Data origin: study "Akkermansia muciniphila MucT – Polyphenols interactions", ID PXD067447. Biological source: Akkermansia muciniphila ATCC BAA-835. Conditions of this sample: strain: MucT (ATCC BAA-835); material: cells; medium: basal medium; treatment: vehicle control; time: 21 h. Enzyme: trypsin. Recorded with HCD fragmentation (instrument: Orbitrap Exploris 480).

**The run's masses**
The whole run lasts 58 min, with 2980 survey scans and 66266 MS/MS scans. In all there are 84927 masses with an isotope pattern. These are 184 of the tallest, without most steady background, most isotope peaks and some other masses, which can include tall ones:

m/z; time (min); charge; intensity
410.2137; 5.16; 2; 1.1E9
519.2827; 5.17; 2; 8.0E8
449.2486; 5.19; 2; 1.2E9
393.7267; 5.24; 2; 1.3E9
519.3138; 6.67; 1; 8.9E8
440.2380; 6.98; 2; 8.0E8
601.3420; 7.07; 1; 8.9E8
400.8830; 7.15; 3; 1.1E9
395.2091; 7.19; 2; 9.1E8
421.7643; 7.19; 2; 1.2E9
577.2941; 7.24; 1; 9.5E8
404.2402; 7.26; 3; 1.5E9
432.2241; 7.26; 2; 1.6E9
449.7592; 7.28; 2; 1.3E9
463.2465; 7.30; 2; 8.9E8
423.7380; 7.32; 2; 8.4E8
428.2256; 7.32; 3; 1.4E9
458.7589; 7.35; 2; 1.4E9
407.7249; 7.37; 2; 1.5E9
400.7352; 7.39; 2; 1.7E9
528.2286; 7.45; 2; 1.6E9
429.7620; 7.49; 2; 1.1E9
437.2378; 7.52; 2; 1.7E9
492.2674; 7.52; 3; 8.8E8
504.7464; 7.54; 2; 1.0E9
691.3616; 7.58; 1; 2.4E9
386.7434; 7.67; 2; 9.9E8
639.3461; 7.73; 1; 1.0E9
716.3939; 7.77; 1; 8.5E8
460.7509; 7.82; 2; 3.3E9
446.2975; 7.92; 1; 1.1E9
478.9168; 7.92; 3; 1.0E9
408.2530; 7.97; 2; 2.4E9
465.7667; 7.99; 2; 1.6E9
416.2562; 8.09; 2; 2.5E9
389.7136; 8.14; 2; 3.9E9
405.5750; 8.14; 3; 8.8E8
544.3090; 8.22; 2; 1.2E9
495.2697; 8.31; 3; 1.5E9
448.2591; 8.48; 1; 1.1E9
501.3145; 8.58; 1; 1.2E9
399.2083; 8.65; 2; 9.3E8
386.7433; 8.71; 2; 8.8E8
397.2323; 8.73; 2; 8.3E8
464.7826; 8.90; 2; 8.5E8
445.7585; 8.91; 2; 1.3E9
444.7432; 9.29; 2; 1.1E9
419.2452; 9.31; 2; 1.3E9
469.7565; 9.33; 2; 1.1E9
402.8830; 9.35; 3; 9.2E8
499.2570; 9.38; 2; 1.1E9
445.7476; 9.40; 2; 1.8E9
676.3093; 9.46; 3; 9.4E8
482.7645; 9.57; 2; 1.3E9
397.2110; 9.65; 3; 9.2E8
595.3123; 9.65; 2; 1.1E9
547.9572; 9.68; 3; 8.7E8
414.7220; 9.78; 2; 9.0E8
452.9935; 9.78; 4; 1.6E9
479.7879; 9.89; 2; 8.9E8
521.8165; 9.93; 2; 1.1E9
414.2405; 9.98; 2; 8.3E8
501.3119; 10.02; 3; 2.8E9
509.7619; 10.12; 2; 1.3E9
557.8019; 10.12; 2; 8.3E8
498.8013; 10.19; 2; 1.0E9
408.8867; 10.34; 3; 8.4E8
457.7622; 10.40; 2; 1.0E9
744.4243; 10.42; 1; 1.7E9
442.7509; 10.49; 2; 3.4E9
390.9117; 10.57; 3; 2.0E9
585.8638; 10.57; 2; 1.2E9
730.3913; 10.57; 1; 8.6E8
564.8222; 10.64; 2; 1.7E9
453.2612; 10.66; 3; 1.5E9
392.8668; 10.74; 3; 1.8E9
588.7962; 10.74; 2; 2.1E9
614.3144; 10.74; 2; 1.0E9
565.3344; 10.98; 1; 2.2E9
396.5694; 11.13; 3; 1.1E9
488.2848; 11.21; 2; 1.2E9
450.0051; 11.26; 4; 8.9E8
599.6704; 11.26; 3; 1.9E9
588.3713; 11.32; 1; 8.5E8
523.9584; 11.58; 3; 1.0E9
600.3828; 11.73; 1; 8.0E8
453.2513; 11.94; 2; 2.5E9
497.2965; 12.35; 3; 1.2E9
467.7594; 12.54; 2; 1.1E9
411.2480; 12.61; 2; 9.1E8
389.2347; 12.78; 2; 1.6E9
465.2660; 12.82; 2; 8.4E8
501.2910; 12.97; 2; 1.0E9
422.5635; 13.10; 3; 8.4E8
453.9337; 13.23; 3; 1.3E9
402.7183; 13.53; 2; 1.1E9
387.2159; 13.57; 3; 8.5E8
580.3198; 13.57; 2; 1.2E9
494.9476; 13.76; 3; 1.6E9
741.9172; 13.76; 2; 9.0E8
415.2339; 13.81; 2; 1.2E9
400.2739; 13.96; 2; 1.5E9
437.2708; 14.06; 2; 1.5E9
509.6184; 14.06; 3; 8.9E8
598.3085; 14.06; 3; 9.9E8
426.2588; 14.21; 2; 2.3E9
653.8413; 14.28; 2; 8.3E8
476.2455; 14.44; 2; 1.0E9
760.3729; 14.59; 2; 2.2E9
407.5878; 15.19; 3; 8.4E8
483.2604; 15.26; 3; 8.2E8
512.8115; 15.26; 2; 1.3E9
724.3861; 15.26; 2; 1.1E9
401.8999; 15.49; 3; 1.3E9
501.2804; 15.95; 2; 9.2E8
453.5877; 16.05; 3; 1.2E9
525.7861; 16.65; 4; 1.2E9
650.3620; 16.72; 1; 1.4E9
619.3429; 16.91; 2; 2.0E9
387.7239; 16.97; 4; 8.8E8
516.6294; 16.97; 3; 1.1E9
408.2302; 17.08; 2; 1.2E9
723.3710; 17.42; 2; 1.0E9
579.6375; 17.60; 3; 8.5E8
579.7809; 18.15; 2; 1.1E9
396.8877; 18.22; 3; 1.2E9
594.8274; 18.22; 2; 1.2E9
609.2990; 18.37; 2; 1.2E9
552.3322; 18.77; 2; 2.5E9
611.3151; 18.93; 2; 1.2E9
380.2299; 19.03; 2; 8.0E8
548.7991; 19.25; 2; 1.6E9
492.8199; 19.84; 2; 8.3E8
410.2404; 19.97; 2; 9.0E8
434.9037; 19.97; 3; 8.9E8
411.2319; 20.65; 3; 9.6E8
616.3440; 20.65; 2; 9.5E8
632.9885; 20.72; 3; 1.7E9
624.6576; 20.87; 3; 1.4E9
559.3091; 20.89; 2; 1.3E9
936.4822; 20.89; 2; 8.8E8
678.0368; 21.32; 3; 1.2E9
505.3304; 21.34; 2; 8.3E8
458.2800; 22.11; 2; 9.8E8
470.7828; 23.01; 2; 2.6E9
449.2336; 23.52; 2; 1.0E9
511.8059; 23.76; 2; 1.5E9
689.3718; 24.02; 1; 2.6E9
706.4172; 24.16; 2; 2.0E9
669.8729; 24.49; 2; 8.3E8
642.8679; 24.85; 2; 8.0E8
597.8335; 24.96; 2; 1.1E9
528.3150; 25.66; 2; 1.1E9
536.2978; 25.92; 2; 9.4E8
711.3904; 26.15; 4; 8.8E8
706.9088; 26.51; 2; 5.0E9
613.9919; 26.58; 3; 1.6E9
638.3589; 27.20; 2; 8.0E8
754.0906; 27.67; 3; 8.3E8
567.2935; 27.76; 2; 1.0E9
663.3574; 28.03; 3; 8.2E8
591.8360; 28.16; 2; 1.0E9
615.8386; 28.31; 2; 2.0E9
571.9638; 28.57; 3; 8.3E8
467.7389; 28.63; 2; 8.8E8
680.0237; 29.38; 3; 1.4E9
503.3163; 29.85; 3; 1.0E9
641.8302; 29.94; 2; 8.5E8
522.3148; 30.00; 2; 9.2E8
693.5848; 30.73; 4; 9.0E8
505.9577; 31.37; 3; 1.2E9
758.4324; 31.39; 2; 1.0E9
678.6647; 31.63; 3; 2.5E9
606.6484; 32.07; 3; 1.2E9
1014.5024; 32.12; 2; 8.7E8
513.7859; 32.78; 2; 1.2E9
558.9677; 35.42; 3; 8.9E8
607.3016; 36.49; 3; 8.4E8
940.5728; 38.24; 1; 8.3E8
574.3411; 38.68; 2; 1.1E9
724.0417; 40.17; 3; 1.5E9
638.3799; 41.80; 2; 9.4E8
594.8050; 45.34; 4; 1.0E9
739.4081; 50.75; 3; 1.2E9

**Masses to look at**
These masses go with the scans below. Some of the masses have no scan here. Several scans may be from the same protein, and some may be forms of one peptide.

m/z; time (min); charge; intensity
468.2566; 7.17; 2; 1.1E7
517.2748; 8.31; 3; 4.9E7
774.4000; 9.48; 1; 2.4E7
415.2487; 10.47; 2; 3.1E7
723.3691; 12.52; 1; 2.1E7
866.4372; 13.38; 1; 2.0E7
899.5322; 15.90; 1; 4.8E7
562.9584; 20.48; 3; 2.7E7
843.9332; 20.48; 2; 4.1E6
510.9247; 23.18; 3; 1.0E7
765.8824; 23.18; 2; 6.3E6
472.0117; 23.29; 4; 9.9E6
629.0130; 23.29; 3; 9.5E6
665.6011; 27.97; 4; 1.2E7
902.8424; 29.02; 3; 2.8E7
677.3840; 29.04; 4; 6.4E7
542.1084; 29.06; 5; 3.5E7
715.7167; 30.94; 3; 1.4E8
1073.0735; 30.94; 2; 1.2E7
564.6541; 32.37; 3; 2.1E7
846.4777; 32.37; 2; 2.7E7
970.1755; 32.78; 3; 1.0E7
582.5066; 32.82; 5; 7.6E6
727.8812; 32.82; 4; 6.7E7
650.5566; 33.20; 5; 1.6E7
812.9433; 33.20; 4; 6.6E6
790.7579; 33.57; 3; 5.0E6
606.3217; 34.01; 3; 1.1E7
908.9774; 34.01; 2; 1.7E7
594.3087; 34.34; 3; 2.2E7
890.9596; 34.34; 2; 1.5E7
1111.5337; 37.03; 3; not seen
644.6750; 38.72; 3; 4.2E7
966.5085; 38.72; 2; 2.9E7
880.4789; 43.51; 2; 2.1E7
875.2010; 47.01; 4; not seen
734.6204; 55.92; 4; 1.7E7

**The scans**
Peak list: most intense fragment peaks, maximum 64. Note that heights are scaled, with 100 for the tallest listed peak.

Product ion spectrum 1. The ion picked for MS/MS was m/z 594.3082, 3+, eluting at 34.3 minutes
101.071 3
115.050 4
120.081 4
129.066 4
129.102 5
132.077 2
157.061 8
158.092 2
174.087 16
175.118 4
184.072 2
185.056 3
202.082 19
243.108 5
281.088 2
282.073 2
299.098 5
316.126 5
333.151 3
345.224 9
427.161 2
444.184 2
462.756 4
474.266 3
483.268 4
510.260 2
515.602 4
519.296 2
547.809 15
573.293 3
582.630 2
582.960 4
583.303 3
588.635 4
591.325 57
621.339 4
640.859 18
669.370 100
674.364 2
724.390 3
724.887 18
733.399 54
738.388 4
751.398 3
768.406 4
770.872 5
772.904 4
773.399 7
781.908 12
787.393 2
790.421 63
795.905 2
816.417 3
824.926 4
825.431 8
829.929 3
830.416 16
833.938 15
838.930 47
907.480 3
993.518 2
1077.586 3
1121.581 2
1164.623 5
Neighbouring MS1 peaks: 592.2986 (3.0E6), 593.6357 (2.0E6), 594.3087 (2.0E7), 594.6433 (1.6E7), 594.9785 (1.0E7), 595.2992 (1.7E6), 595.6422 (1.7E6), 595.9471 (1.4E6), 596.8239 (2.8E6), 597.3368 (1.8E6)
Top candidate: NSNQGVSGLRFFELGR (very high, 99%)
Marked peaks:
y1: 175.12
y3: 345.22
y4: 474.27
y5: 621.34
y6: 768.41
y7++: 462.76
y8++: 519.30
y9++: 547.81
y10++: 591.33
y11++: 640.86
y12++: 669.37
y13++: 733.40
y14++: 790.42
y15++: 833.94
b2: 202.08
b3: 316.13
b4: 444.18
y1-NH3: 158.09
y7-NH3: 907.48
y9-NH3: 1077.59
y10-NH3: 1164.62
y13-H2O++: 724.39
y13-NH3++: 724.89
y14-NH3++: 781.91
y15-H2O++: 824.93
y15-NH3++: 825.43
b2-H2O: 184.07
b2-NH3: 185.06
b3-NH3: 299.10
b4-NH3: 427.16
a2: 174.09
precursor-NH3+++: 588.64
int. NQ: 243.11
Q immonium: 101.07
F immonium: 120.08

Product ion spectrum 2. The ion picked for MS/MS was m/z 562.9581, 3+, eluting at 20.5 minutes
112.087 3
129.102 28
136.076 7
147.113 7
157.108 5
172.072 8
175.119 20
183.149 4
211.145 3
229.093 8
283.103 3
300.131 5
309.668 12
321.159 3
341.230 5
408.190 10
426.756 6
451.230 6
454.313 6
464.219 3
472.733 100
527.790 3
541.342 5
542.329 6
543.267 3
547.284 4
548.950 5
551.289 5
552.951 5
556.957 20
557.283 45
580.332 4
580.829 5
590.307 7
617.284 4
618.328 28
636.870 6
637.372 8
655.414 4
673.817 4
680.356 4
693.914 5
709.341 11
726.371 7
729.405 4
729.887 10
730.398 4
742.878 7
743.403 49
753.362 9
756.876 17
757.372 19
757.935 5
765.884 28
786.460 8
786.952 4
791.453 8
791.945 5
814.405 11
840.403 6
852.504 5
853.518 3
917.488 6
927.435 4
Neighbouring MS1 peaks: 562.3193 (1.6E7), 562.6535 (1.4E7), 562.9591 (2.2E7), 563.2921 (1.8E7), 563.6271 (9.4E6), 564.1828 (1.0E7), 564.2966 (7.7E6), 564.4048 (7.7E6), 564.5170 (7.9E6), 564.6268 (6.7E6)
Top candidate: RLALSSDSSYRFER (very high, 99%)
Marked peaks:
y1: 175.12
y3: 451.23
y7++: 472.73
y10++: 617.28
y11++: 673.82
y12++: 709.34
y13++: 765.88
b3: 341.23
b4: 454.31
b5: 541.34
b7: 743.40
b13++: 756.88
y1-H2O: 157.11
y4-NH3: 590.31
y5-NH3: 753.36
y6-NH3: 840.40
y7-NH3: 927.44
y7-NH3++: 464.22
y13-NH3++: 757.37
b7-NH3: 726.37
precursor-H2O+++: 556.96
precursor-NH3+++: 557.28
R-NH3 immonium: 112.09
Y immonium: 136.08

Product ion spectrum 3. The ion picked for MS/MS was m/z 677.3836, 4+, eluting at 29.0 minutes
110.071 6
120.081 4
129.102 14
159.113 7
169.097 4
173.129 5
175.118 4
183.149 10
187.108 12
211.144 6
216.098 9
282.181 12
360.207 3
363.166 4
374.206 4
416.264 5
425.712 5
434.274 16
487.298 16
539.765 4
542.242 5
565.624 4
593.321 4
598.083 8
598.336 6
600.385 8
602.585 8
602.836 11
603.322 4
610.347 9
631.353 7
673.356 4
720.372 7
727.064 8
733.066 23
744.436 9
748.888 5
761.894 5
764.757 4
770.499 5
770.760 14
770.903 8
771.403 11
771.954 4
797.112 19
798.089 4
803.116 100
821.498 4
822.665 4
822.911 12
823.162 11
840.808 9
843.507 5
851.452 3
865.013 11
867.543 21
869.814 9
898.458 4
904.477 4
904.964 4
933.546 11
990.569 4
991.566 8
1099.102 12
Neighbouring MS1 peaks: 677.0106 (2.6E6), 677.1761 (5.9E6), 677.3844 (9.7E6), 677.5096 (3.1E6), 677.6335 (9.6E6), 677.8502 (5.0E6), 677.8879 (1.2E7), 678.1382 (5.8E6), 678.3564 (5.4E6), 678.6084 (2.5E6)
Top candidate: VSLPLSEDHSVLRPAHTPGLIAAAVR (very high, 99%)
Marked peaks:
y1: 175.12
y4: 416.26
y5: 487.30
y6: 600.39
y8: 770.50
y9: 867.54
y9++: 434.27
y15++: 771.95
y16++: 821.50
y17++: 865.01
y18++: 933.55
y21++: 1099.10
y21+++: 733.07
y22+++: 770.76
y23+++: 803.12
y23++++: 602.59
y24+++: 840.81
y25+++: 869.81
b2: 187.11
b2-H2O: 169.10
b3-H2O: 282.18
a2: 159.11
int. LP-CO: 183.15
int. LP: 211.14
int. PLSED: 542.24
H immonium: 110.07
y23++++ iso1: 602.84

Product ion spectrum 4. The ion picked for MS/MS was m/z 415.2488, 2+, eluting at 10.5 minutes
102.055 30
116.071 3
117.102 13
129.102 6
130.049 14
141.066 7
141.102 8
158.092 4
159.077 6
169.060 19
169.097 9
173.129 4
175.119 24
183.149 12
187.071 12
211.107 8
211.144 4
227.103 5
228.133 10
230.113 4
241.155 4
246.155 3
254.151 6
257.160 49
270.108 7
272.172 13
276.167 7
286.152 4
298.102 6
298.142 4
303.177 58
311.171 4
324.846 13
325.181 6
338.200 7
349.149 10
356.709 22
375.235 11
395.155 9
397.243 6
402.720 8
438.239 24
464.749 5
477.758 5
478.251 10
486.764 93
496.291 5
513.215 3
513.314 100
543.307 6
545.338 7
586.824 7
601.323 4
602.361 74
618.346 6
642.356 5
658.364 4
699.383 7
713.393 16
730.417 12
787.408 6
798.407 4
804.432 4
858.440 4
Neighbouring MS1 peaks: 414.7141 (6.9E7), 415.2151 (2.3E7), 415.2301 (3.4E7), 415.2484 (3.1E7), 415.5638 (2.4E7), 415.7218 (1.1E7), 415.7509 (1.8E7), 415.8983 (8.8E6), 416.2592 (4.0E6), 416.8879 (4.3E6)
Top candidate: VQGGIVTR (very high, 99%)
Marked peaks:
y1: 175.12
y2: 276.17
y3: 375.24
y5: 545.34
y6: 602.36
y7: 730.42
b2: 228.13
y1-NH3: 158.09
y7-NH3: 713.39
y7-H2O++: 356.71
b2-NH3: 211.11
b5-NH3: 438.24
a3: 257.16

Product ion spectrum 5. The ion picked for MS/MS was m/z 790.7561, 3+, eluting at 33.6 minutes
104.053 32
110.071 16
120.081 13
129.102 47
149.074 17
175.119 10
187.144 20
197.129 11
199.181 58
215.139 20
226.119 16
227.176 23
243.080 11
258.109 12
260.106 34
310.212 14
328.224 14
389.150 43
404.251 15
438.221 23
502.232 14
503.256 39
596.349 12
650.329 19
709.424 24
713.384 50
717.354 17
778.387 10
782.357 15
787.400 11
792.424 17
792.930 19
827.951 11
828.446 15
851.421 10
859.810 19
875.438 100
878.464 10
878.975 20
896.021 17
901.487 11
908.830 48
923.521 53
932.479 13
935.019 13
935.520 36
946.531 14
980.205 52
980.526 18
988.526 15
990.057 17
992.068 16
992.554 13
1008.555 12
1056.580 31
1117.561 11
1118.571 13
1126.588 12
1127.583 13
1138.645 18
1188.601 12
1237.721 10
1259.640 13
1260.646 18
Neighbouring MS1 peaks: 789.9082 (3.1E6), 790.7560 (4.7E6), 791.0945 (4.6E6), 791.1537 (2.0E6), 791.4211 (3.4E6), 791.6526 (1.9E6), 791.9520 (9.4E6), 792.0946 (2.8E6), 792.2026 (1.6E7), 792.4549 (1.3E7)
Top candidate: MQEILTAPVKAAELPQFPGSSR (very high, 99%)
Marked peaks:
y1: 175.12
y5: 503.26
y6: 650.33
y7: 778.39
y8: 875.44
y8++: 438.22
y9: 988.53
y10: 1117.56
y11: 1188.60
y12: 1259.64
y15++: 792.42
y16++: 827.95
y17++: 878.46
y18++: 935.02
b2: 260.11
b3: 389.15
b4: 502.23
b7: 787.40
b2-NH3: 243.08
int. ILT-H2O: 310.21
int. ILT: 328.22
M immonium: 104.05
F immonium: 120.08
y15++ iso1: 792.93
y16++ iso1: 828.45
y10 iso1: 1118.57
y12 iso1: 1260.65

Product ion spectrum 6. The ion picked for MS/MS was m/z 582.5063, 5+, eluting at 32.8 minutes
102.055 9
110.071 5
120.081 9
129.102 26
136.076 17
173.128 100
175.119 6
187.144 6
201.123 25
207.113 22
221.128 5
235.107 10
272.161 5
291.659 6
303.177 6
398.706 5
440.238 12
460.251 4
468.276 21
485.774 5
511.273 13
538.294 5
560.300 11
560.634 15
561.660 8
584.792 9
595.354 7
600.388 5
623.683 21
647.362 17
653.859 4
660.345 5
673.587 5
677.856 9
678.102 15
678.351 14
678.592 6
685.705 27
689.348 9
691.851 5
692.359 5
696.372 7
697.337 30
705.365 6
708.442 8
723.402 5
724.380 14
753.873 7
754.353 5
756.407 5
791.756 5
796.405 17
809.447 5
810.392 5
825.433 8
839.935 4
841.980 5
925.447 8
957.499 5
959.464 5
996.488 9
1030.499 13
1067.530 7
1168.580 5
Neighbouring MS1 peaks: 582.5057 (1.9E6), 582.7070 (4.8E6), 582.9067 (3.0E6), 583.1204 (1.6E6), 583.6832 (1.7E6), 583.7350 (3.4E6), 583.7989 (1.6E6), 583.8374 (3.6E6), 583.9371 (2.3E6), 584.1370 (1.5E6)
Top candidate: SIAYTFLYRDPAKTLTAAEVDAAHQR (very high, 99%)
Marked peaks:
y1: 175.12
y2: 303.18
y3: 440.24
y4: 511.27
y5++: 291.66
y6: 697.34
y7: 796.41
y7++: 398.71
y8: 925.45
y9: 996.49
y10: 1067.53
y11: 1168.58
y11++: 584.79
y13++: 691.85
y16+++: 560.30
y21+++: 791.76
y22+++: 825.43
b2: 201.12
b3: 272.16
a2: 173.13
int. AY-CO: 207.11
int. AY: 235.11
E immonium: 102.06
H immonium: 110.07
F immonium: 120.08
Y immonium: 136.08
y16+++ iso1: 560.63
y13++ iso1: 692.36

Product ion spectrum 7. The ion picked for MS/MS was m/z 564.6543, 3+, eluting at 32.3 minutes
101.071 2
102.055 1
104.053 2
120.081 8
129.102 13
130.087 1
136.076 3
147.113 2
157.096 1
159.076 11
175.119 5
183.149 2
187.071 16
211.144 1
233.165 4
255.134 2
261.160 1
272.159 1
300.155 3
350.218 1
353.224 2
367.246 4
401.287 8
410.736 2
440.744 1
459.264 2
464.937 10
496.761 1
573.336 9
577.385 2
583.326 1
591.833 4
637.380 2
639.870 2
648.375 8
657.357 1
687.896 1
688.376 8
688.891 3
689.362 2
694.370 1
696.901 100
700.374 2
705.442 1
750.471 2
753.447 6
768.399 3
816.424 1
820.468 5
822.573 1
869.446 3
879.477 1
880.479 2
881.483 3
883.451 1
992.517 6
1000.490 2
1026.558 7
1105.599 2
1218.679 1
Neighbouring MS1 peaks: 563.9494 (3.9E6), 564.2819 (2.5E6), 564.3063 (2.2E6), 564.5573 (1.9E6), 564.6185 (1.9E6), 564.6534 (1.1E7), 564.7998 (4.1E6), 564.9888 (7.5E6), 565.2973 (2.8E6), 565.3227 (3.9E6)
Top candidate: DALPLRPLQDGDLIR (very high, 99%)
Marked peaks:
y1: 175.12
y3: 401.29
y5: 573.34
y7: 816.42
y9: 1026.56
y10++: 591.83
y11++: 648.38
y12++: 696.90
y12+++: 464.94
y13++: 753.45
b2: 187.07
b3: 300.16
y12-H2O++: 687.90
b13-NH3++: 694.37
a2: 159.08
a3: 272.16
int. LP-CO: 183.15
int. LP: 211.14
int. PLR: 367.25
int. PLRPL: 577.39
int. PLRPLQ: 705.44
Q immonium: 101.07

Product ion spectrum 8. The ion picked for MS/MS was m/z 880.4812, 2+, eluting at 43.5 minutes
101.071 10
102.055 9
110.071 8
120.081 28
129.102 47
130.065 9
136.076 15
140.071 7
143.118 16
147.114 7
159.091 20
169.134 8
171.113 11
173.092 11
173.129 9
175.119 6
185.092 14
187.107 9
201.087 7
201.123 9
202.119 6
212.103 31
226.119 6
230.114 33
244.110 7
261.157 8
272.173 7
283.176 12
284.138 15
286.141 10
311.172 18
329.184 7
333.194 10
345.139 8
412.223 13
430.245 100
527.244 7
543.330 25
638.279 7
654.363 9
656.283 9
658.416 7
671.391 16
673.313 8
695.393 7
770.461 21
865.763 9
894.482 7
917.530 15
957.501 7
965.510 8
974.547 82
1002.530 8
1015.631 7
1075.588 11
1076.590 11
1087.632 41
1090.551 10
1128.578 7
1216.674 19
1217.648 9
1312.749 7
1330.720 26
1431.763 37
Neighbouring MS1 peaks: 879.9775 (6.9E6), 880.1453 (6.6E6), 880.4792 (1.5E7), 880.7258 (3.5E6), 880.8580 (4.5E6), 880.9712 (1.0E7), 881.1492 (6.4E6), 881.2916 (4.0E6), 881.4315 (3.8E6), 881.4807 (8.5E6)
Top candidate: GATVTNELGFVQLPWK (high, 90%)
Marked peaks:
y1: 147.11
y2: 333.19
y3: 430.25
y4: 543.33
y5: 671.39
y6: 770.46
y7: 917.53
y8: 974.55
y9: 1087.63
y10: 1216.67
y12: 1431.76
b3: 230.11
b4: 329.18
b7: 673.31
b13: 1330.72
y1-H2O: 129.10
y5-NH3: 654.36
b3-H2O: 212.10
b4-H2O: 311.17
b5-H2O: 412.22
b6-NH3: 527.24
b7-NH3: 656.28
a2: 101.07
a3: 202.12
int. LG-CO: 143.12
int. LG: 171.11
int. AT: 173.09
int. TV-CO: 173.13
int. TV: 201.12
int. PW: 284.14
int. TNE: 345.14
E immonium: 102.06
F immonium: 120.08
W immonium: 159.09

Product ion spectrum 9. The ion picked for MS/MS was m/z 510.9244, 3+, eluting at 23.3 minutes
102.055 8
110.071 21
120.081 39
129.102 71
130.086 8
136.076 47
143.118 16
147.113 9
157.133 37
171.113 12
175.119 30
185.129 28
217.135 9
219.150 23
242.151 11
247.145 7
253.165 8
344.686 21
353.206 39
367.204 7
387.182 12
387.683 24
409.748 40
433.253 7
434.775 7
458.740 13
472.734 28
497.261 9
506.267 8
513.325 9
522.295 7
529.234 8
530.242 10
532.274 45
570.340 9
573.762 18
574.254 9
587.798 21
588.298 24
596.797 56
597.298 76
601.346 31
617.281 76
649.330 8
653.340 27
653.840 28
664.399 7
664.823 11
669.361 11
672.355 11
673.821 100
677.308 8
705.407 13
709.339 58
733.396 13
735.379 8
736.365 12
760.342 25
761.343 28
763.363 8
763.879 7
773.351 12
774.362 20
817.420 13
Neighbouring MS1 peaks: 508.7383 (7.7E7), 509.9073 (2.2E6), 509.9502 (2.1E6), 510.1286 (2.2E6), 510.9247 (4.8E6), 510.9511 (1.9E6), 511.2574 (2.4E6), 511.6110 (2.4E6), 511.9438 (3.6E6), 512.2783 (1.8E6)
Relative to scan 2, this peptide measures about 156.10 Da lighter. The peaks in common include scan 2's y1, y7++, y10++, y11++ and y12++. Moved by the same mass: scan 2's b3 to 185.13 (b2 here).
Top candidate: LALSSDSSYRFER (very high, 99%)
Marked peaks:
y1: 175.12
y7++: 472.73
y8++: 530.24
y9++: 573.76
y10++: 617.28
y11++: 673.82
y12++: 709.34
b2: 185.13
a2: 157.13
E immonium: 102.06
F immonium: 120.08
Y immonium: 136.08
Probable second peptide in the scan: LRDTYSKFFVEK, 3+, precursor 511.61. Ions: y1 147.11, y4 522.30, b5 649.33, y5 669.36, b6 736.37

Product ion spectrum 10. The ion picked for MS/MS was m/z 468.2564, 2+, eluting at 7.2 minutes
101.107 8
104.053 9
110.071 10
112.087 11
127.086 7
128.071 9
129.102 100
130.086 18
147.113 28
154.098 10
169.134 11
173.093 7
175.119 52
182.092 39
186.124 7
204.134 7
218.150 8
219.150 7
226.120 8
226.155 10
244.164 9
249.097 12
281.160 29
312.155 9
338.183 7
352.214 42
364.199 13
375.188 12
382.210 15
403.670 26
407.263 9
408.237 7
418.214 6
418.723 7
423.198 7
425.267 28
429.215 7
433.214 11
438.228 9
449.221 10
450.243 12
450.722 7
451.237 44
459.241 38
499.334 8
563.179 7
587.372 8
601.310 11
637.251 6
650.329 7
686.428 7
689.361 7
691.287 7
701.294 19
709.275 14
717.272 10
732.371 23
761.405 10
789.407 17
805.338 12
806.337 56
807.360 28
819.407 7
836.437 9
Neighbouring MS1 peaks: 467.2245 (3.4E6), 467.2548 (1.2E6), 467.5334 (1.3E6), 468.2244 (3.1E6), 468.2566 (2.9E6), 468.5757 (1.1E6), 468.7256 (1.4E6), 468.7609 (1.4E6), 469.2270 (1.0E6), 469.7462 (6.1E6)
Top candidate: VFRNTGGGK (high, 90%)
Marked peaks:
y1: 147.11
y2: 204.13
y7: 689.36
y8: 836.44
y8++: 418.72
b6++: 338.18
b7: 732.37
b8: 789.41
y1-H2O: 129.10
y1-NH3: 130.09
y2-H2O: 186.12
y8-NH3: 819.41
b5-NH3: 601.31
a2: 219.15
a8: 761.41
K immonium: 101.11
R-NH3 immonium: 112.09

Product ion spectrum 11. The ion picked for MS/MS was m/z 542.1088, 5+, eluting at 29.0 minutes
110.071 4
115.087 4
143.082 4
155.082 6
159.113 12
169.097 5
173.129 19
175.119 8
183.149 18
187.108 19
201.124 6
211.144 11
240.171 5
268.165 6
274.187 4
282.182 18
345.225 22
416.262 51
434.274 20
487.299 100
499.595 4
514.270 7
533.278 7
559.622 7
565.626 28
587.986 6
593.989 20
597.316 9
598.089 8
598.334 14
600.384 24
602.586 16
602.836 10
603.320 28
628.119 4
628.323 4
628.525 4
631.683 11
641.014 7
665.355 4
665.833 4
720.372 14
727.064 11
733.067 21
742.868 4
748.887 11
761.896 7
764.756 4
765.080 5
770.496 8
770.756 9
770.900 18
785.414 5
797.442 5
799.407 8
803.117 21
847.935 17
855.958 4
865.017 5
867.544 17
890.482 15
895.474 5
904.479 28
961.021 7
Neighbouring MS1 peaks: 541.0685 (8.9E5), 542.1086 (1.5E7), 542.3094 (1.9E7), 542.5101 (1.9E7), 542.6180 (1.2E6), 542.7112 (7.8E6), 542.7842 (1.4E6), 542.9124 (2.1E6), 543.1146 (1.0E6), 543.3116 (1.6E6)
The same neutral mass as scan 3, at another charge and at about the same time. Shared peaks include scan 3's y6, y8, y9, y9++, y17++, y21+++, y22+++ and y23+++.
Top candidate: VSLPLSEDHSVLRPAHTPGLIAAAVR (very high, 99%)
Marked peaks:
y1: 175.12
y2: 274.19
y3: 345.23
y4: 416.26
y5: 487.30
y6: 600.38
y8: 770.50
y9: 867.54
y9++: 434.27
y17++: 865.02
y21+++: 733.07
y22+++: 770.76
y23+++: 803.12
b2: 187.11
b19+++: 665.36
b2-H2O: 169.10
b3-H2O: 282.18
a2: 159.11
int. AA-CO: 115.09
int. AA: 143.08
int. PG: 155.08
int. SL-CO: 173.13
int. LP-CO: 183.15
int. SL: 201.12
int. LP: 211.14
int. PGL: 268.17
H immonium: 110.07

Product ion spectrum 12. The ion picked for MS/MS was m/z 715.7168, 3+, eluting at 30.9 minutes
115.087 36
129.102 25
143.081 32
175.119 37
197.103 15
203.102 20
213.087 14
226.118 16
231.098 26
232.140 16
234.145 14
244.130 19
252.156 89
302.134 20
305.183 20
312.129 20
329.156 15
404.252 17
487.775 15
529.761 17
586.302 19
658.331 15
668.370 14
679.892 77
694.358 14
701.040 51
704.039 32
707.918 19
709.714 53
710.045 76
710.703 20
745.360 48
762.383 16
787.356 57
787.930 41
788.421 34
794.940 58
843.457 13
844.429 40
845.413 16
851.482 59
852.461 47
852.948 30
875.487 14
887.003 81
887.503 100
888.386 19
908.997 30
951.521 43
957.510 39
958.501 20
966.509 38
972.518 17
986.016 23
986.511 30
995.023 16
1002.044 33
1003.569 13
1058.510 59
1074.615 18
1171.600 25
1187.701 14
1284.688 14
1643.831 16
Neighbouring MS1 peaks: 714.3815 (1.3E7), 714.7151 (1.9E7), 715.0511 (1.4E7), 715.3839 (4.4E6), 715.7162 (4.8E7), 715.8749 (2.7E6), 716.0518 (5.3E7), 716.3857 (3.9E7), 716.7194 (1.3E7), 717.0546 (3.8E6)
Top candidate: GRDIETDTLGILVSGDRTAR (very high, 99%)
Marked peaks:
y1: 175.12
y4++: 252.16
y7: 762.38
y9++: 487.78
y13++: 679.89
y15++: 787.93
y16++: 852.46
y17++: 909.00
y18++: 966.51
b3: 329.16
b7: 787.36
b10: 1058.51
b10++: 529.76
b11: 1171.60
b11++: 586.30
b12: 1284.69
b19++: 986.02
y6-NH3: 658.33
y7-NH3: 745.36
y8-H2O: 843.46
y8-NH3: 844.43
y9-NH3: 957.51
b2-NH3: 197.10
b3-NH3: 312.13
precursor-H2O+++: 709.71
precursor-NH3+++: 710.05
int. ET-CO: 203.10
int. ET-H2O: 213.09
int. VSG-H2O: 226.12
int. ET: 231.10
int. VSG: 244.13
b19++ iso1: 986.51

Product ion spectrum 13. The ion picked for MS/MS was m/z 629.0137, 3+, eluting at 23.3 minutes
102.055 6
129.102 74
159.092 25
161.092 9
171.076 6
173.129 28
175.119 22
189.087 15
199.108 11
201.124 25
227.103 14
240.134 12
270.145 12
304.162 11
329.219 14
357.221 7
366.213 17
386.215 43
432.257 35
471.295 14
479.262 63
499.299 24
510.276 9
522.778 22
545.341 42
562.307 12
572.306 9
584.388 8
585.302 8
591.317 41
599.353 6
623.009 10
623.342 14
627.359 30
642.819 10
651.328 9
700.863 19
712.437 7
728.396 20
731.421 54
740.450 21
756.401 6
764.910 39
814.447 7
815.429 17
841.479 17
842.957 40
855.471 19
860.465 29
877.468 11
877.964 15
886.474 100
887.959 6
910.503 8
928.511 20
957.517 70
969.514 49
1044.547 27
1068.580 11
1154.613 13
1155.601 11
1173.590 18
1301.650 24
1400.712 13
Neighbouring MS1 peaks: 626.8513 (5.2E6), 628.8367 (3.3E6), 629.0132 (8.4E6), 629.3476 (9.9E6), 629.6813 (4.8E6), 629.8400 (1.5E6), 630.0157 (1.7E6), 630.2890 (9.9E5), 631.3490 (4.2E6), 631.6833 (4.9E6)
Top candidate: ISGVKVQESPEWLKER (very high, 99%)
Marked peaks:
y1: 175.12
y2: 304.16
y3: 432.26
y4: 545.34
y5: 731.42
y5++: 366.21
y6: 860.47
y7: 957.52
y7++: 479.26
y8: 1044.55
y8++: 522.78
y9: 1173.59
y10: 1301.65
y10++: 651.33
y11: 1400.71
y11++: 700.86
y12++: 764.91
y13++: 814.45
y14++: 842.96
y14+++: 562.31
y15++: 886.47
y15+++: 591.32
b2: 201.12
b7: 712.44
b8: 841.48
b9: 928.51
b11: 1154.61
y10-NH3++: 642.82
y12-NH3++: 756.40
y15-H2O++: 877.47
y15-NH3++: 877.96
b3-H2O: 240.13
b9-H2O: 910.50
a2: 173.13
precursor-H2O+++: 623.01
precursor-NH3+++: 623.34
int. PE-CO: 199.11
int. PE: 227.10
E immonium: 102.06
W immonium: 159.09
Probable second peptide in the scan: TSVNDLQLPNR, 2+, precursor 628.84. Ions: b2 189.09, y3 386.22, y4 499.30, y5 627.36, y7 855.47, y8 969.51, y9 1068.58

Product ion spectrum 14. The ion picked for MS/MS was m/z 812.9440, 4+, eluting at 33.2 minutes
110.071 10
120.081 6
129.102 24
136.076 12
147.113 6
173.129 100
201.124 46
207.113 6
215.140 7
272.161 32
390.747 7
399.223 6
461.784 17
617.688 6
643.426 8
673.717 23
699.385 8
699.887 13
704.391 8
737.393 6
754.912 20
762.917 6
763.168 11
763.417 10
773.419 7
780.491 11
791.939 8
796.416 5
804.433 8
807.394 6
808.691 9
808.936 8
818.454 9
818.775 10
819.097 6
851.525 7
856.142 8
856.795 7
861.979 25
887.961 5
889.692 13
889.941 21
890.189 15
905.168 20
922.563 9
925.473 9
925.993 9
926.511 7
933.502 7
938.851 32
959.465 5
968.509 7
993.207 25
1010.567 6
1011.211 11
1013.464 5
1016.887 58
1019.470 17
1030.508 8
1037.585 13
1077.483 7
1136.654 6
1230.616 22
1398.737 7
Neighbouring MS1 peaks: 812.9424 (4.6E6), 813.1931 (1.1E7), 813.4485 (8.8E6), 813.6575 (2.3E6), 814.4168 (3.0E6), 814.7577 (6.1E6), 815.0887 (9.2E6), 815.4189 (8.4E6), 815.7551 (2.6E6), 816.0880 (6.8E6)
Relative to scan 6, the neutral mass is about 340.25 Da heavier. The peaks in common include scan 6's b2 and b3. Shifted by that mass, divided by the ion's charge: scan 6's y2 to 643.43 (y5 here), y3 to 780.49 (y6 here), y4 to 851.53 (y7 here), y5++ to 461.78 (y8++ here), y6 to 1037.59 (y9 here).
Top candidate: SIAYTFLYRDPAKTLTAAEVDAAHQRVLK (very high, 99%)
Marked peaks:
y1: 147.11
y5: 643.43
y6: 780.49
y6++: 390.75
y7: 851.53
y8: 922.56
y8++: 461.78
y9: 1037.59
y10: 1136.65
y13++: 704.39
y14++: 754.91
y16++: 861.98
y17+++: 617.69
y19+++: 673.72
y22+++: 818.45
y23+++: 856.14
y24+++: 905.17
y25+++: 938.85
y26+++: 993.21
y27+++: 1016.89
y27++++: 762.92
b2: 201.12
b3: 272.16
b7: 796.42
b10: 1230.62
y1-H2O: 129.10
a2: 173.13
precursor-NH3++++: 808.69
int. TL: 215.14
H immonium: 110.07
F immonium: 120.08
Y immonium: 136.08
y27++++ iso1: 763.17
y27++++ iso2: 763.42
precursor-NH3++++ iso1: 808.94

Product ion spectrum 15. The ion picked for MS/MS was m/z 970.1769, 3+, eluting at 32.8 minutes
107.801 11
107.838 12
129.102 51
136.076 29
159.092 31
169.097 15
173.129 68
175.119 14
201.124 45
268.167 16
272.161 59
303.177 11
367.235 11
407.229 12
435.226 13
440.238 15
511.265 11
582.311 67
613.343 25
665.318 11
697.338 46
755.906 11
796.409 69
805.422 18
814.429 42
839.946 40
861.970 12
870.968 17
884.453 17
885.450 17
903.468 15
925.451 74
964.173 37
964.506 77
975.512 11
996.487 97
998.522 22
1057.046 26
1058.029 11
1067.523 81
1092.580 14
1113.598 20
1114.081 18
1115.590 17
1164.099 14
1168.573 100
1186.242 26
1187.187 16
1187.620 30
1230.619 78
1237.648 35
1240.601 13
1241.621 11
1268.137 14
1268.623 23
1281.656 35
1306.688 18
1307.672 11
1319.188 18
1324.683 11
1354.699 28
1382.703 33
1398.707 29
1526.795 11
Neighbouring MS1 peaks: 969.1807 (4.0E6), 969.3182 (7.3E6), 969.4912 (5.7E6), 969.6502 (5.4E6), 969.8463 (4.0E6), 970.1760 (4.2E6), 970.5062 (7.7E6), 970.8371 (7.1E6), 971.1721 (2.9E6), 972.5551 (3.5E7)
The same neutral mass as scan 6, at another charge and at about the same time. Recurring here: scan 6's y1, y2, y3, y6, y8, y9, y10 and y11.
Top candidate: SIAYTFLYRDPAKTLTAAEVDAAHQR (very high, 99%)
Marked peaks:
y1: 175.12
y2: 303.18
y3: 440.24
y5: 582.31
y6: 697.34
y8: 925.45
y9: 996.49
y10: 1067.52
y11: 1168.57
y12: 1281.66
y13: 1382.70
y14++: 755.91
y16++: 839.95
y18++: 975.51
y22++: 1237.65
y23++: 1319.19
y24++: 1354.70
y24+++: 903.47
b2: 201.12
b3: 272.16
b4: 435.23
b9: 1115.59
b10: 1230.62
b12: 1398.71
b13: 1526.80
b14++: 814.43
b15++: 870.97
b19++: 1057.05
b21++: 1164.10
b14-H2O++: 805.42
b15-H2O++: 861.97
a2: 173.13
a4: 407.23
precursor-H2O+++: 964.17
int. PA: 169.10
Y immonium: 136.08
precursor-H2O+++ iso1: 964.51

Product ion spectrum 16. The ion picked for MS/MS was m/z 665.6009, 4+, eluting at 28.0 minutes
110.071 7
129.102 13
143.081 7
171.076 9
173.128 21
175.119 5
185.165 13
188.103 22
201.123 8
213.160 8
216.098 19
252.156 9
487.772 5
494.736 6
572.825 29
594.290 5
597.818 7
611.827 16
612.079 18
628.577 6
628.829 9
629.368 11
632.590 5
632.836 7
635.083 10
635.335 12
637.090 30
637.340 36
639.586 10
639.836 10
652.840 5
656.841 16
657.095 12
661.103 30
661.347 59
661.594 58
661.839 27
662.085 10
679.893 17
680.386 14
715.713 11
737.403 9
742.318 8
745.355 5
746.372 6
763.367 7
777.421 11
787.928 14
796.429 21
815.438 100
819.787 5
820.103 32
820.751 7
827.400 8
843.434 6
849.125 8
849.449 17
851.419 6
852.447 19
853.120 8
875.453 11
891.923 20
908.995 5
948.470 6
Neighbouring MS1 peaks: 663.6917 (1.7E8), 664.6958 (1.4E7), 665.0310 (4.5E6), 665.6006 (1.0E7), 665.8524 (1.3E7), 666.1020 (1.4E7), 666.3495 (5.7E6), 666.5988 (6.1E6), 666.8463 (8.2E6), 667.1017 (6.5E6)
Compared with scan 12, the neutral mass is about 514.25 Da heavier. Recurring here: scan 12's y1, y4++, y9++, y13++, y15++, y16++ and y17++. Moved by the same mass, divided by the ion's charge: that scan's b11++ to 843.43 (b17++ here).
Top candidate: NTGGGKGRDIETDTLGILVSGDRTAR (very high, 99%)
Marked peaks:
y1: 175.12
y4++: 252.16
y9++: 487.77
y11++: 572.83
y12++: 629.37
y13++: 679.89
y14++: 737.40
y15++: 787.93
y16++: 852.45
y17++: 909.00
y20+++: 715.71
y22+++: 777.42
y23+++: 796.43
y24+++: 815.44
y24++++: 611.83
y25+++: 849.13
y25++++: 637.09
b2: 216.10
b17++: 843.43
y7-NH3: 745.36
a2: 188.10
precursor-H2O++++: 661.10
precursor-NH3++++: 661.35
int. LV-CO: 185.17
int. LV: 213.16
y24++++ iso1: 612.08
y25++++ iso1: 637.34
precursor-NH3++++ iso1: 661.59
precursor-NH3++++ iso2: 661.84
precursor-NH3++++ iso3: 662.09

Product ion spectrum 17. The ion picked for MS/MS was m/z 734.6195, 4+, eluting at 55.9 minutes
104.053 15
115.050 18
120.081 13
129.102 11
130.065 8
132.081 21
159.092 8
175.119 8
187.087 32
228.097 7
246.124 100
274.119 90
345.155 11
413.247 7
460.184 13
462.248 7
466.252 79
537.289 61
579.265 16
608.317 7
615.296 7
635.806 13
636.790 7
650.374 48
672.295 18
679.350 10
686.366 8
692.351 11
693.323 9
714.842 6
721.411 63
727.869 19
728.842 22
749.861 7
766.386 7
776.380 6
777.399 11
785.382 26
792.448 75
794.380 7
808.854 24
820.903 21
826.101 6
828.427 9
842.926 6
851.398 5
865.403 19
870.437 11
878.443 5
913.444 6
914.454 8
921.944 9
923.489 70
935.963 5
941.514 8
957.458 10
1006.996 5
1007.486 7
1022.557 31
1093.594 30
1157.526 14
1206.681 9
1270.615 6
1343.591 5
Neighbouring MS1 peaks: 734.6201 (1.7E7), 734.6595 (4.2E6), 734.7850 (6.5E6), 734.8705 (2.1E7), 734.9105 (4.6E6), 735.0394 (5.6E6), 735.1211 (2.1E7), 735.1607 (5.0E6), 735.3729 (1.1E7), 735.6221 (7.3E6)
Top candidate: SWADPRPEQASFEDLLAVMAALAPGHR (very high, 99%)
Marked peaks:
y1: 175.12
y4: 466.25
y5: 537.29
y6: 650.37
y7: 721.41
y8: 792.45
y9: 923.49
y9++: 462.25
y10: 1022.56
y11: 1093.59
y12: 1206.68
y23+++: 826.10
b2: 274.12
b3: 345.16
b4: 460.18
b14++: 808.85
b15++: 865.40
b16++: 921.94
b17++: 957.46
b18++: 1007.00
a2: 246.12
int. PRPEQ: 608.32
int. PRPEQA: 679.35
M immonium: 104.05
F immonium: 120.08
W immonium: 159.09

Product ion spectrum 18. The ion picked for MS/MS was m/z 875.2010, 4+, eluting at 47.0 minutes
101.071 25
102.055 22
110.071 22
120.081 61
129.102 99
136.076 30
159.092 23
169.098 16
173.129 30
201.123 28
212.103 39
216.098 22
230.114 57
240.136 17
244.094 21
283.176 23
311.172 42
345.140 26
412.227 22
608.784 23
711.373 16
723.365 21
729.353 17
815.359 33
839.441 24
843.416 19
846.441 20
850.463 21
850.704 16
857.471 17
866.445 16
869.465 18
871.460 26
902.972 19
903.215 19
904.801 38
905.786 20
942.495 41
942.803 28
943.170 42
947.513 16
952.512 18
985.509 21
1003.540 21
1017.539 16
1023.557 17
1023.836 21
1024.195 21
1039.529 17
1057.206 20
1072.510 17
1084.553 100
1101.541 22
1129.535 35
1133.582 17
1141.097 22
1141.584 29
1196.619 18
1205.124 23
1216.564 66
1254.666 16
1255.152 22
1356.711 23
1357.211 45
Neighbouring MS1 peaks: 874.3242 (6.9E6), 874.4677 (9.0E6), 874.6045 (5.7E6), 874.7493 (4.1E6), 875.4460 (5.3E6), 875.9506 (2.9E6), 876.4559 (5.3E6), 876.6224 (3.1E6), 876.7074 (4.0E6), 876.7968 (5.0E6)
Top candidate: GATVTNELGFVQLPWKALDQISGGSISHEEGTR (very high, 99%)
Marked peaks:
y7: 815.36
y10: 1072.51
y11: 1129.54
y12: 1216.56
y12++: 608.78
y14++: 729.35
y20++: 1084.55
y20+++: 723.37
y21++: 1141.10
y22++: 1205.12
y23++: 1254.67
y25++: 1356.71
y25+++: 904.80
y26+++: 942.50
y27+++: 985.51
y29+++: 1057.21
b3: 230.11
b9: 843.42
b16++: 871.46
y22-NH3++: 1196.62
b3-H2O: 212.10
b4-H2O: 311.17
b5-H2O: 412.23
a2: 101.07
int. TV-CO: 173.13
int. TV: 201.12
int. TN: 216.10
int. NE: 244.09
int. TNE: 345.14
E immonium: 102.06
H immonium: 110.07
F immonium: 120.08
W immonium: 159.09
y25++ iso1: 1357.21

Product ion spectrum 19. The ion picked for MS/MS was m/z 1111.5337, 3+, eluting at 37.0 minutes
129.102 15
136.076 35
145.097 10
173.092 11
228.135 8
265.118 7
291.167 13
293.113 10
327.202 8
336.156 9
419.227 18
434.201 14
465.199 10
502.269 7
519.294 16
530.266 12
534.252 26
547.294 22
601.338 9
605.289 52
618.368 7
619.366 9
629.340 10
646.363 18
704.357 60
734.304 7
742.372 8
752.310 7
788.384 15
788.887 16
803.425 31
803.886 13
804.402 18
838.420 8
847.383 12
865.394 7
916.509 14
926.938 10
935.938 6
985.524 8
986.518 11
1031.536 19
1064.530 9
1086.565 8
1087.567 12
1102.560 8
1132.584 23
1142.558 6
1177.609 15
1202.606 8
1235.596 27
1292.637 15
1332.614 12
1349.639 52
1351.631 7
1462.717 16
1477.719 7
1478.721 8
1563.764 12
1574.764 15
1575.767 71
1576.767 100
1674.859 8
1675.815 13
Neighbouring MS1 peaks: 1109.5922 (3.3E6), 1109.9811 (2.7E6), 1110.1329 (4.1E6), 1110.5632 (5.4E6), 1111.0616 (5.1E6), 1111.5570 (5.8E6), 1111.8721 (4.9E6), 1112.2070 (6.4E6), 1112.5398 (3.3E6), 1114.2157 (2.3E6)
Top candidate: TAYEGETIKALDGQEYTLNCTDLVVADQSGK (very high, 99%)
Marked peaks:
y3: 291.17
y4: 419.23
y5: 534.25
y6: 605.29
y7: 704.36
y8: 803.43
y9: 916.51
y10: 1031.54
y11: 1132.58
y12: 1235.60
y14: 1462.72
y15: 1563.76
b2: 173.09
b3: 336.16
b4: 465.20
b7: 752.31
b8: 865.39
b10: 1064.53
b11: 1177.61
b12: 1292.64
b14: 1477.72
b15++: 803.89
b17++: 935.94
y1-H2O: 129.10
b7-H2O: 734.30
b8-H2O: 847.38
b17-H2O++: 926.94
a2: 145.10
int. LN: 228.14
int. YT: 265.12
int. YE: 293.11
Y immonium: 136.08
b14 iso1: 1478.72
Probable second peptide in the scan: YGVNIVPEFDTPGHALSFTR, 2+, precursor 1110.56. Ions: b4 434.20, y9 985.52, y10 1086.57, y14 1574.76

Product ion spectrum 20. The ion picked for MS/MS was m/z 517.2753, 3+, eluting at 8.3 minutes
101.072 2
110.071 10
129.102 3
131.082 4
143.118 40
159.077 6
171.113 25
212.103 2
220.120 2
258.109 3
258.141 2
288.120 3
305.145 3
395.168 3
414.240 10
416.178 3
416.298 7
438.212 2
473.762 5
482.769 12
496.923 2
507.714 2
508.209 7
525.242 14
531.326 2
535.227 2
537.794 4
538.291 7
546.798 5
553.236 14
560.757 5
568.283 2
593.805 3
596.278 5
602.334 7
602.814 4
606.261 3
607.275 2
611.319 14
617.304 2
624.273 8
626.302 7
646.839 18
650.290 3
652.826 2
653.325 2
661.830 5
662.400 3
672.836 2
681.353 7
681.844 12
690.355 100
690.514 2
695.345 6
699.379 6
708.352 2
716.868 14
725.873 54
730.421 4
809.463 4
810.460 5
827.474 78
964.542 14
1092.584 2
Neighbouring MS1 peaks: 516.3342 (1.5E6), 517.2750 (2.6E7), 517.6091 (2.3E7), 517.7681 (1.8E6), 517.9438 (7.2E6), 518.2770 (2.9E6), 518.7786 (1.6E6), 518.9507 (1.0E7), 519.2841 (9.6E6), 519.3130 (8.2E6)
Top candidate: VASAEQHPQADRLK (very high, 99%)
Marked peaks:
y3: 416.30
y4: 531.33
y6: 730.42
y7: 827.47
y7++: 414.24
y8++: 482.77
y9: 1092.58
y9++: 546.80
y10++: 611.32
y11++: 646.84
y12++: 690.36
y13++: 725.87
b2: 171.11
y1-H2O: 129.10
y7-H2O: 809.46
y8-H2O++: 473.76
y9-H2O++: 537.79
y12-H2O++: 681.35
y12-NH3++: 681.84
y13-H2O++: 716.87
a2: 143.12
int. AS-CO: 131.08
int. AS: 159.08
int. EQ: 258.11
int. SAE: 288.12
int. EQH: 395.17
int. SAEQ: 416.18
int. PQADR: 568.28
Q immonium: 101.07
H immonium: 110.07

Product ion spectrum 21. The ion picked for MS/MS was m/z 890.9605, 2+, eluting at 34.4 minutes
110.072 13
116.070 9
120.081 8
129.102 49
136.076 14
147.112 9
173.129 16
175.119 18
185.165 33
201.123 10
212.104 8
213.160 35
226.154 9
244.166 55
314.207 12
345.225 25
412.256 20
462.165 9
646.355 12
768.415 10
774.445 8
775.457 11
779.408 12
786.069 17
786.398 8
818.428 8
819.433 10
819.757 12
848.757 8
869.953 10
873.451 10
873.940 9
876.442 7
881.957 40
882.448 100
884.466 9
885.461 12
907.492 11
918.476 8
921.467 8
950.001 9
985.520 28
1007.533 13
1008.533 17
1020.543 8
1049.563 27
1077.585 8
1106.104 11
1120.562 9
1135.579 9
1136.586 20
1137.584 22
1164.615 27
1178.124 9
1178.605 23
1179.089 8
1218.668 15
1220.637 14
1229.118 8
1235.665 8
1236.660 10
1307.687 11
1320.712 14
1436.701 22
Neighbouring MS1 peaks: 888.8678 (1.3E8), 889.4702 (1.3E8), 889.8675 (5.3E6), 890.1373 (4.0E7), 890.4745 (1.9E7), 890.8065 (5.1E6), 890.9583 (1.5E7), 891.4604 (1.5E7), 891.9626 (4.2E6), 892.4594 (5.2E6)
Same neutral mass as scan 1, at another charge and at about the same time. Recurring here: scan 1's y1, y3 and y6.
Top candidate: NSNQGVSGLRFFELGR (low, 60%)
Marked peaks:
y1: 175.12
y3: 345.23
y6: 768.42
b13: 1436.70
y7-NH3: 907.49
y8-NH3: 1020.54
y9-NH3: 1077.59
y10-NH3: 1164.62
y12-NH3: 1320.71
precursor-H2O++: 881.96
precursor-NH3++: 882.45
F immonium: 120.08

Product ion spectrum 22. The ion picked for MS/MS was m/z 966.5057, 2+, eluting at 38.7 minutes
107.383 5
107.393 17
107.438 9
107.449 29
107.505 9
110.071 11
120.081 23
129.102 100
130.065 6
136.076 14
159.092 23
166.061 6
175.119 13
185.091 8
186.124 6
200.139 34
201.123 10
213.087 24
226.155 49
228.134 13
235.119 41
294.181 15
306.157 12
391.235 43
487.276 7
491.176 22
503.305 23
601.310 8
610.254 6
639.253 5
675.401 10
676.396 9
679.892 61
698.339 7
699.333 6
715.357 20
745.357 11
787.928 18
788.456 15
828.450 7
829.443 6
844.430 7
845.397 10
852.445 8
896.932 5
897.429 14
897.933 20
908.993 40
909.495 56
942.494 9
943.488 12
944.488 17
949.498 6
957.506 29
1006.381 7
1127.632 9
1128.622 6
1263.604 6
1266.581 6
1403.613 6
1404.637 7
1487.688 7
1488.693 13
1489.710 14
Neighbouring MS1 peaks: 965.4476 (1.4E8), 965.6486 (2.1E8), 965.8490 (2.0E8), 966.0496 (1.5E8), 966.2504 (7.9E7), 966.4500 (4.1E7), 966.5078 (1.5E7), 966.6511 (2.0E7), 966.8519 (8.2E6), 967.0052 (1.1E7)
Compared with scan 12, the neutral mass is about 213.13 Da lighter. Shared peaks include scan 12's y1, y13++, y15++, y16++ and y17++. Shifted by that mass: scan 12's b10 to 845.40 (b8 here).
Top candidate: DIETDTLGILVSGDRTAR (high, 90%)
Marked peaks:
y1: 175.12
y4: 503.31
y13++: 679.89
y15++: 787.93
y16++: 852.45
y17++: 908.99
b8: 845.40
y5-NH3: 601.31
y7-NH3: 745.36
y8-NH3: 844.43
a2: 201.12
precursor-H2O++: 957.51
y17++ iso1: 909.50

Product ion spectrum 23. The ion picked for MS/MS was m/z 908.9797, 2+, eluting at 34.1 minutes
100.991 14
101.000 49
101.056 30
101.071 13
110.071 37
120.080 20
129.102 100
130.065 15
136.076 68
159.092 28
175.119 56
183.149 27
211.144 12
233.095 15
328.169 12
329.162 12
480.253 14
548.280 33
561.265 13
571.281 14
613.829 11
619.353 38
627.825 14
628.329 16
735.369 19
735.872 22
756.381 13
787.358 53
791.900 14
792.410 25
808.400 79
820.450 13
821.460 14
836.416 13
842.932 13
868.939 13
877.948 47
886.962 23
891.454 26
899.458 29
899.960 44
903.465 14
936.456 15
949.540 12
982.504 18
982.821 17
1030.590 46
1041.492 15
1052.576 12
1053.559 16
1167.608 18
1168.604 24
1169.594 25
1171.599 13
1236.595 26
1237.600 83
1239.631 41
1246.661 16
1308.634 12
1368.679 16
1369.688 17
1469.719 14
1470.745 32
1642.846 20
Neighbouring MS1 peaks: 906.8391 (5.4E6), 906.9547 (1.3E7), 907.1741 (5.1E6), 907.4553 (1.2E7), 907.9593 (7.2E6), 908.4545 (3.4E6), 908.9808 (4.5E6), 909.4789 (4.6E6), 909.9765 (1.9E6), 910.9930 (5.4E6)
Relative to scan 12, the neutral mass is about 328.18 Da lighter. Recurring here: that scan's b3, b7, b11 and y1.
Top candidate: GRDIETDTLGILVSGDR (high, 90%)
Marked peaks:
y1: 175.12
y10: 1030.59
y12: 1246.66
b3: 329.16
b5: 571.28
b7: 787.36
b11: 1171.60
b16: 1642.85
b10-NH3: 1041.49
precursor-H2O++: 899.96

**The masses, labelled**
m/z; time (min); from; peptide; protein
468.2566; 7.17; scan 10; VFRNTGGGK; pheT
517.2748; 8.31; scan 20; VASAEQHPQADRLK; pheT
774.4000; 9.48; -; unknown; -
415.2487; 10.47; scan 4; VQGGIVTR; pheT
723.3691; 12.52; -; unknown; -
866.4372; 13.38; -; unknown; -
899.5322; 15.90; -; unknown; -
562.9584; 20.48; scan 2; RLALSSDSSYRFER; pheT
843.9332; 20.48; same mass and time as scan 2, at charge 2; RLALSSDSSYRFER; pheT
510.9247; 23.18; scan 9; LALSSDSSYRFER; pheT
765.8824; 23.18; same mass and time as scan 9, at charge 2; LALSSDSSYRFER; pheT
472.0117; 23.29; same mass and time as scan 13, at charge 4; ISGVKVQESPEWLKER; pheT
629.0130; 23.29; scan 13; ISGVKVQESPEWLKER; pheT
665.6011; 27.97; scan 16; NTGGGKGRDIETDTLGILVSGDRTAR; pheT
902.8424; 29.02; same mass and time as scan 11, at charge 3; VSLPLSEDHSVLRPAHTPGLIAAAVR; pheT
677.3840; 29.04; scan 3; VSLPLSEDHSVLRPAHTPGLIAAAVR; pheT
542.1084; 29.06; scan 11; VSLPLSEDHSVLRPAHTPGLIAAAVR; pheT
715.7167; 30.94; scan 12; GRDIETDTLGILVSGDRTAR; pheT
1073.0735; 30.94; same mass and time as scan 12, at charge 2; GRDIETDTLGILVSGDRTAR; pheT
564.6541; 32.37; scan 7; DALPLRPLQDGDLIR; pheT
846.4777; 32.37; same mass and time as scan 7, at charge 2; DALPLRPLQDGDLIR; pheT
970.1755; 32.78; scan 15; SIAYTFLYRDPAKTLTAAEVDAAHQR; pheT
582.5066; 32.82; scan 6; SIAYTFLYRDPAKTLTAAEVDAAHQR; pheT
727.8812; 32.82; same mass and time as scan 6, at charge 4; SIAYTFLYRDPAKTLTAAEVDAAHQR; pheT
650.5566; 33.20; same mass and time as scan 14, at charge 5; SIAYTFLYRDPAKTLTAAEVDAAHQRVLK; pheT
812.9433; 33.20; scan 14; SIAYTFLYRDPAKTLTAAEVDAAHQRVLK; pheT
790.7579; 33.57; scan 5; MQEILTAPVKAAELPQFPGSSR; pheT
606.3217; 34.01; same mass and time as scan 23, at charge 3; GRDIETDTLGILVSGDR; pheT
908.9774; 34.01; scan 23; GRDIETDTLGILVSGDR; pheT
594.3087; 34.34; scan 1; NSNQGVSGLRFFELGR; pheT
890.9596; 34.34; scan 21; NSNQGVSGLRFFELGR (uncertain); pheT, if the peptide is right
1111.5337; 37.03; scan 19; TAYEGETIKALDGQEYTLNCTDLVVADQSGK; pheT
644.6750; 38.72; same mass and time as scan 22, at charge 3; DIETDTLGILVSGDRTAR; pheT
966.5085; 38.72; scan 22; DIETDTLGILVSGDRTAR; pheT
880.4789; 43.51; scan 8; GATVTNELGFVQLPWK; pheT
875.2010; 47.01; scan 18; GATVTNELGFVQLPWKALDQISGGSISHEEGTR; pheT
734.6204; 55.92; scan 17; SWADPRPEQASFEDLLAVMAALAPGHR; pheT

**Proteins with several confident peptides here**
- Scans 1, 2, 3, 4, 5, 6, 7, 8, 9, 10, 11, 12, 13, 14, 15, 16, 17, 18, 19, 20, 22 and 23: 20 peptides of Phenylalanine--tRNA ligase beta subunit (pheT, B2UP38). These scans cover residues 51-64, 222-237, 272-310, 350-363, 428-460, 561-673, 728-749 and 799-827 of its 839 residues. Scan 21 may belong here too.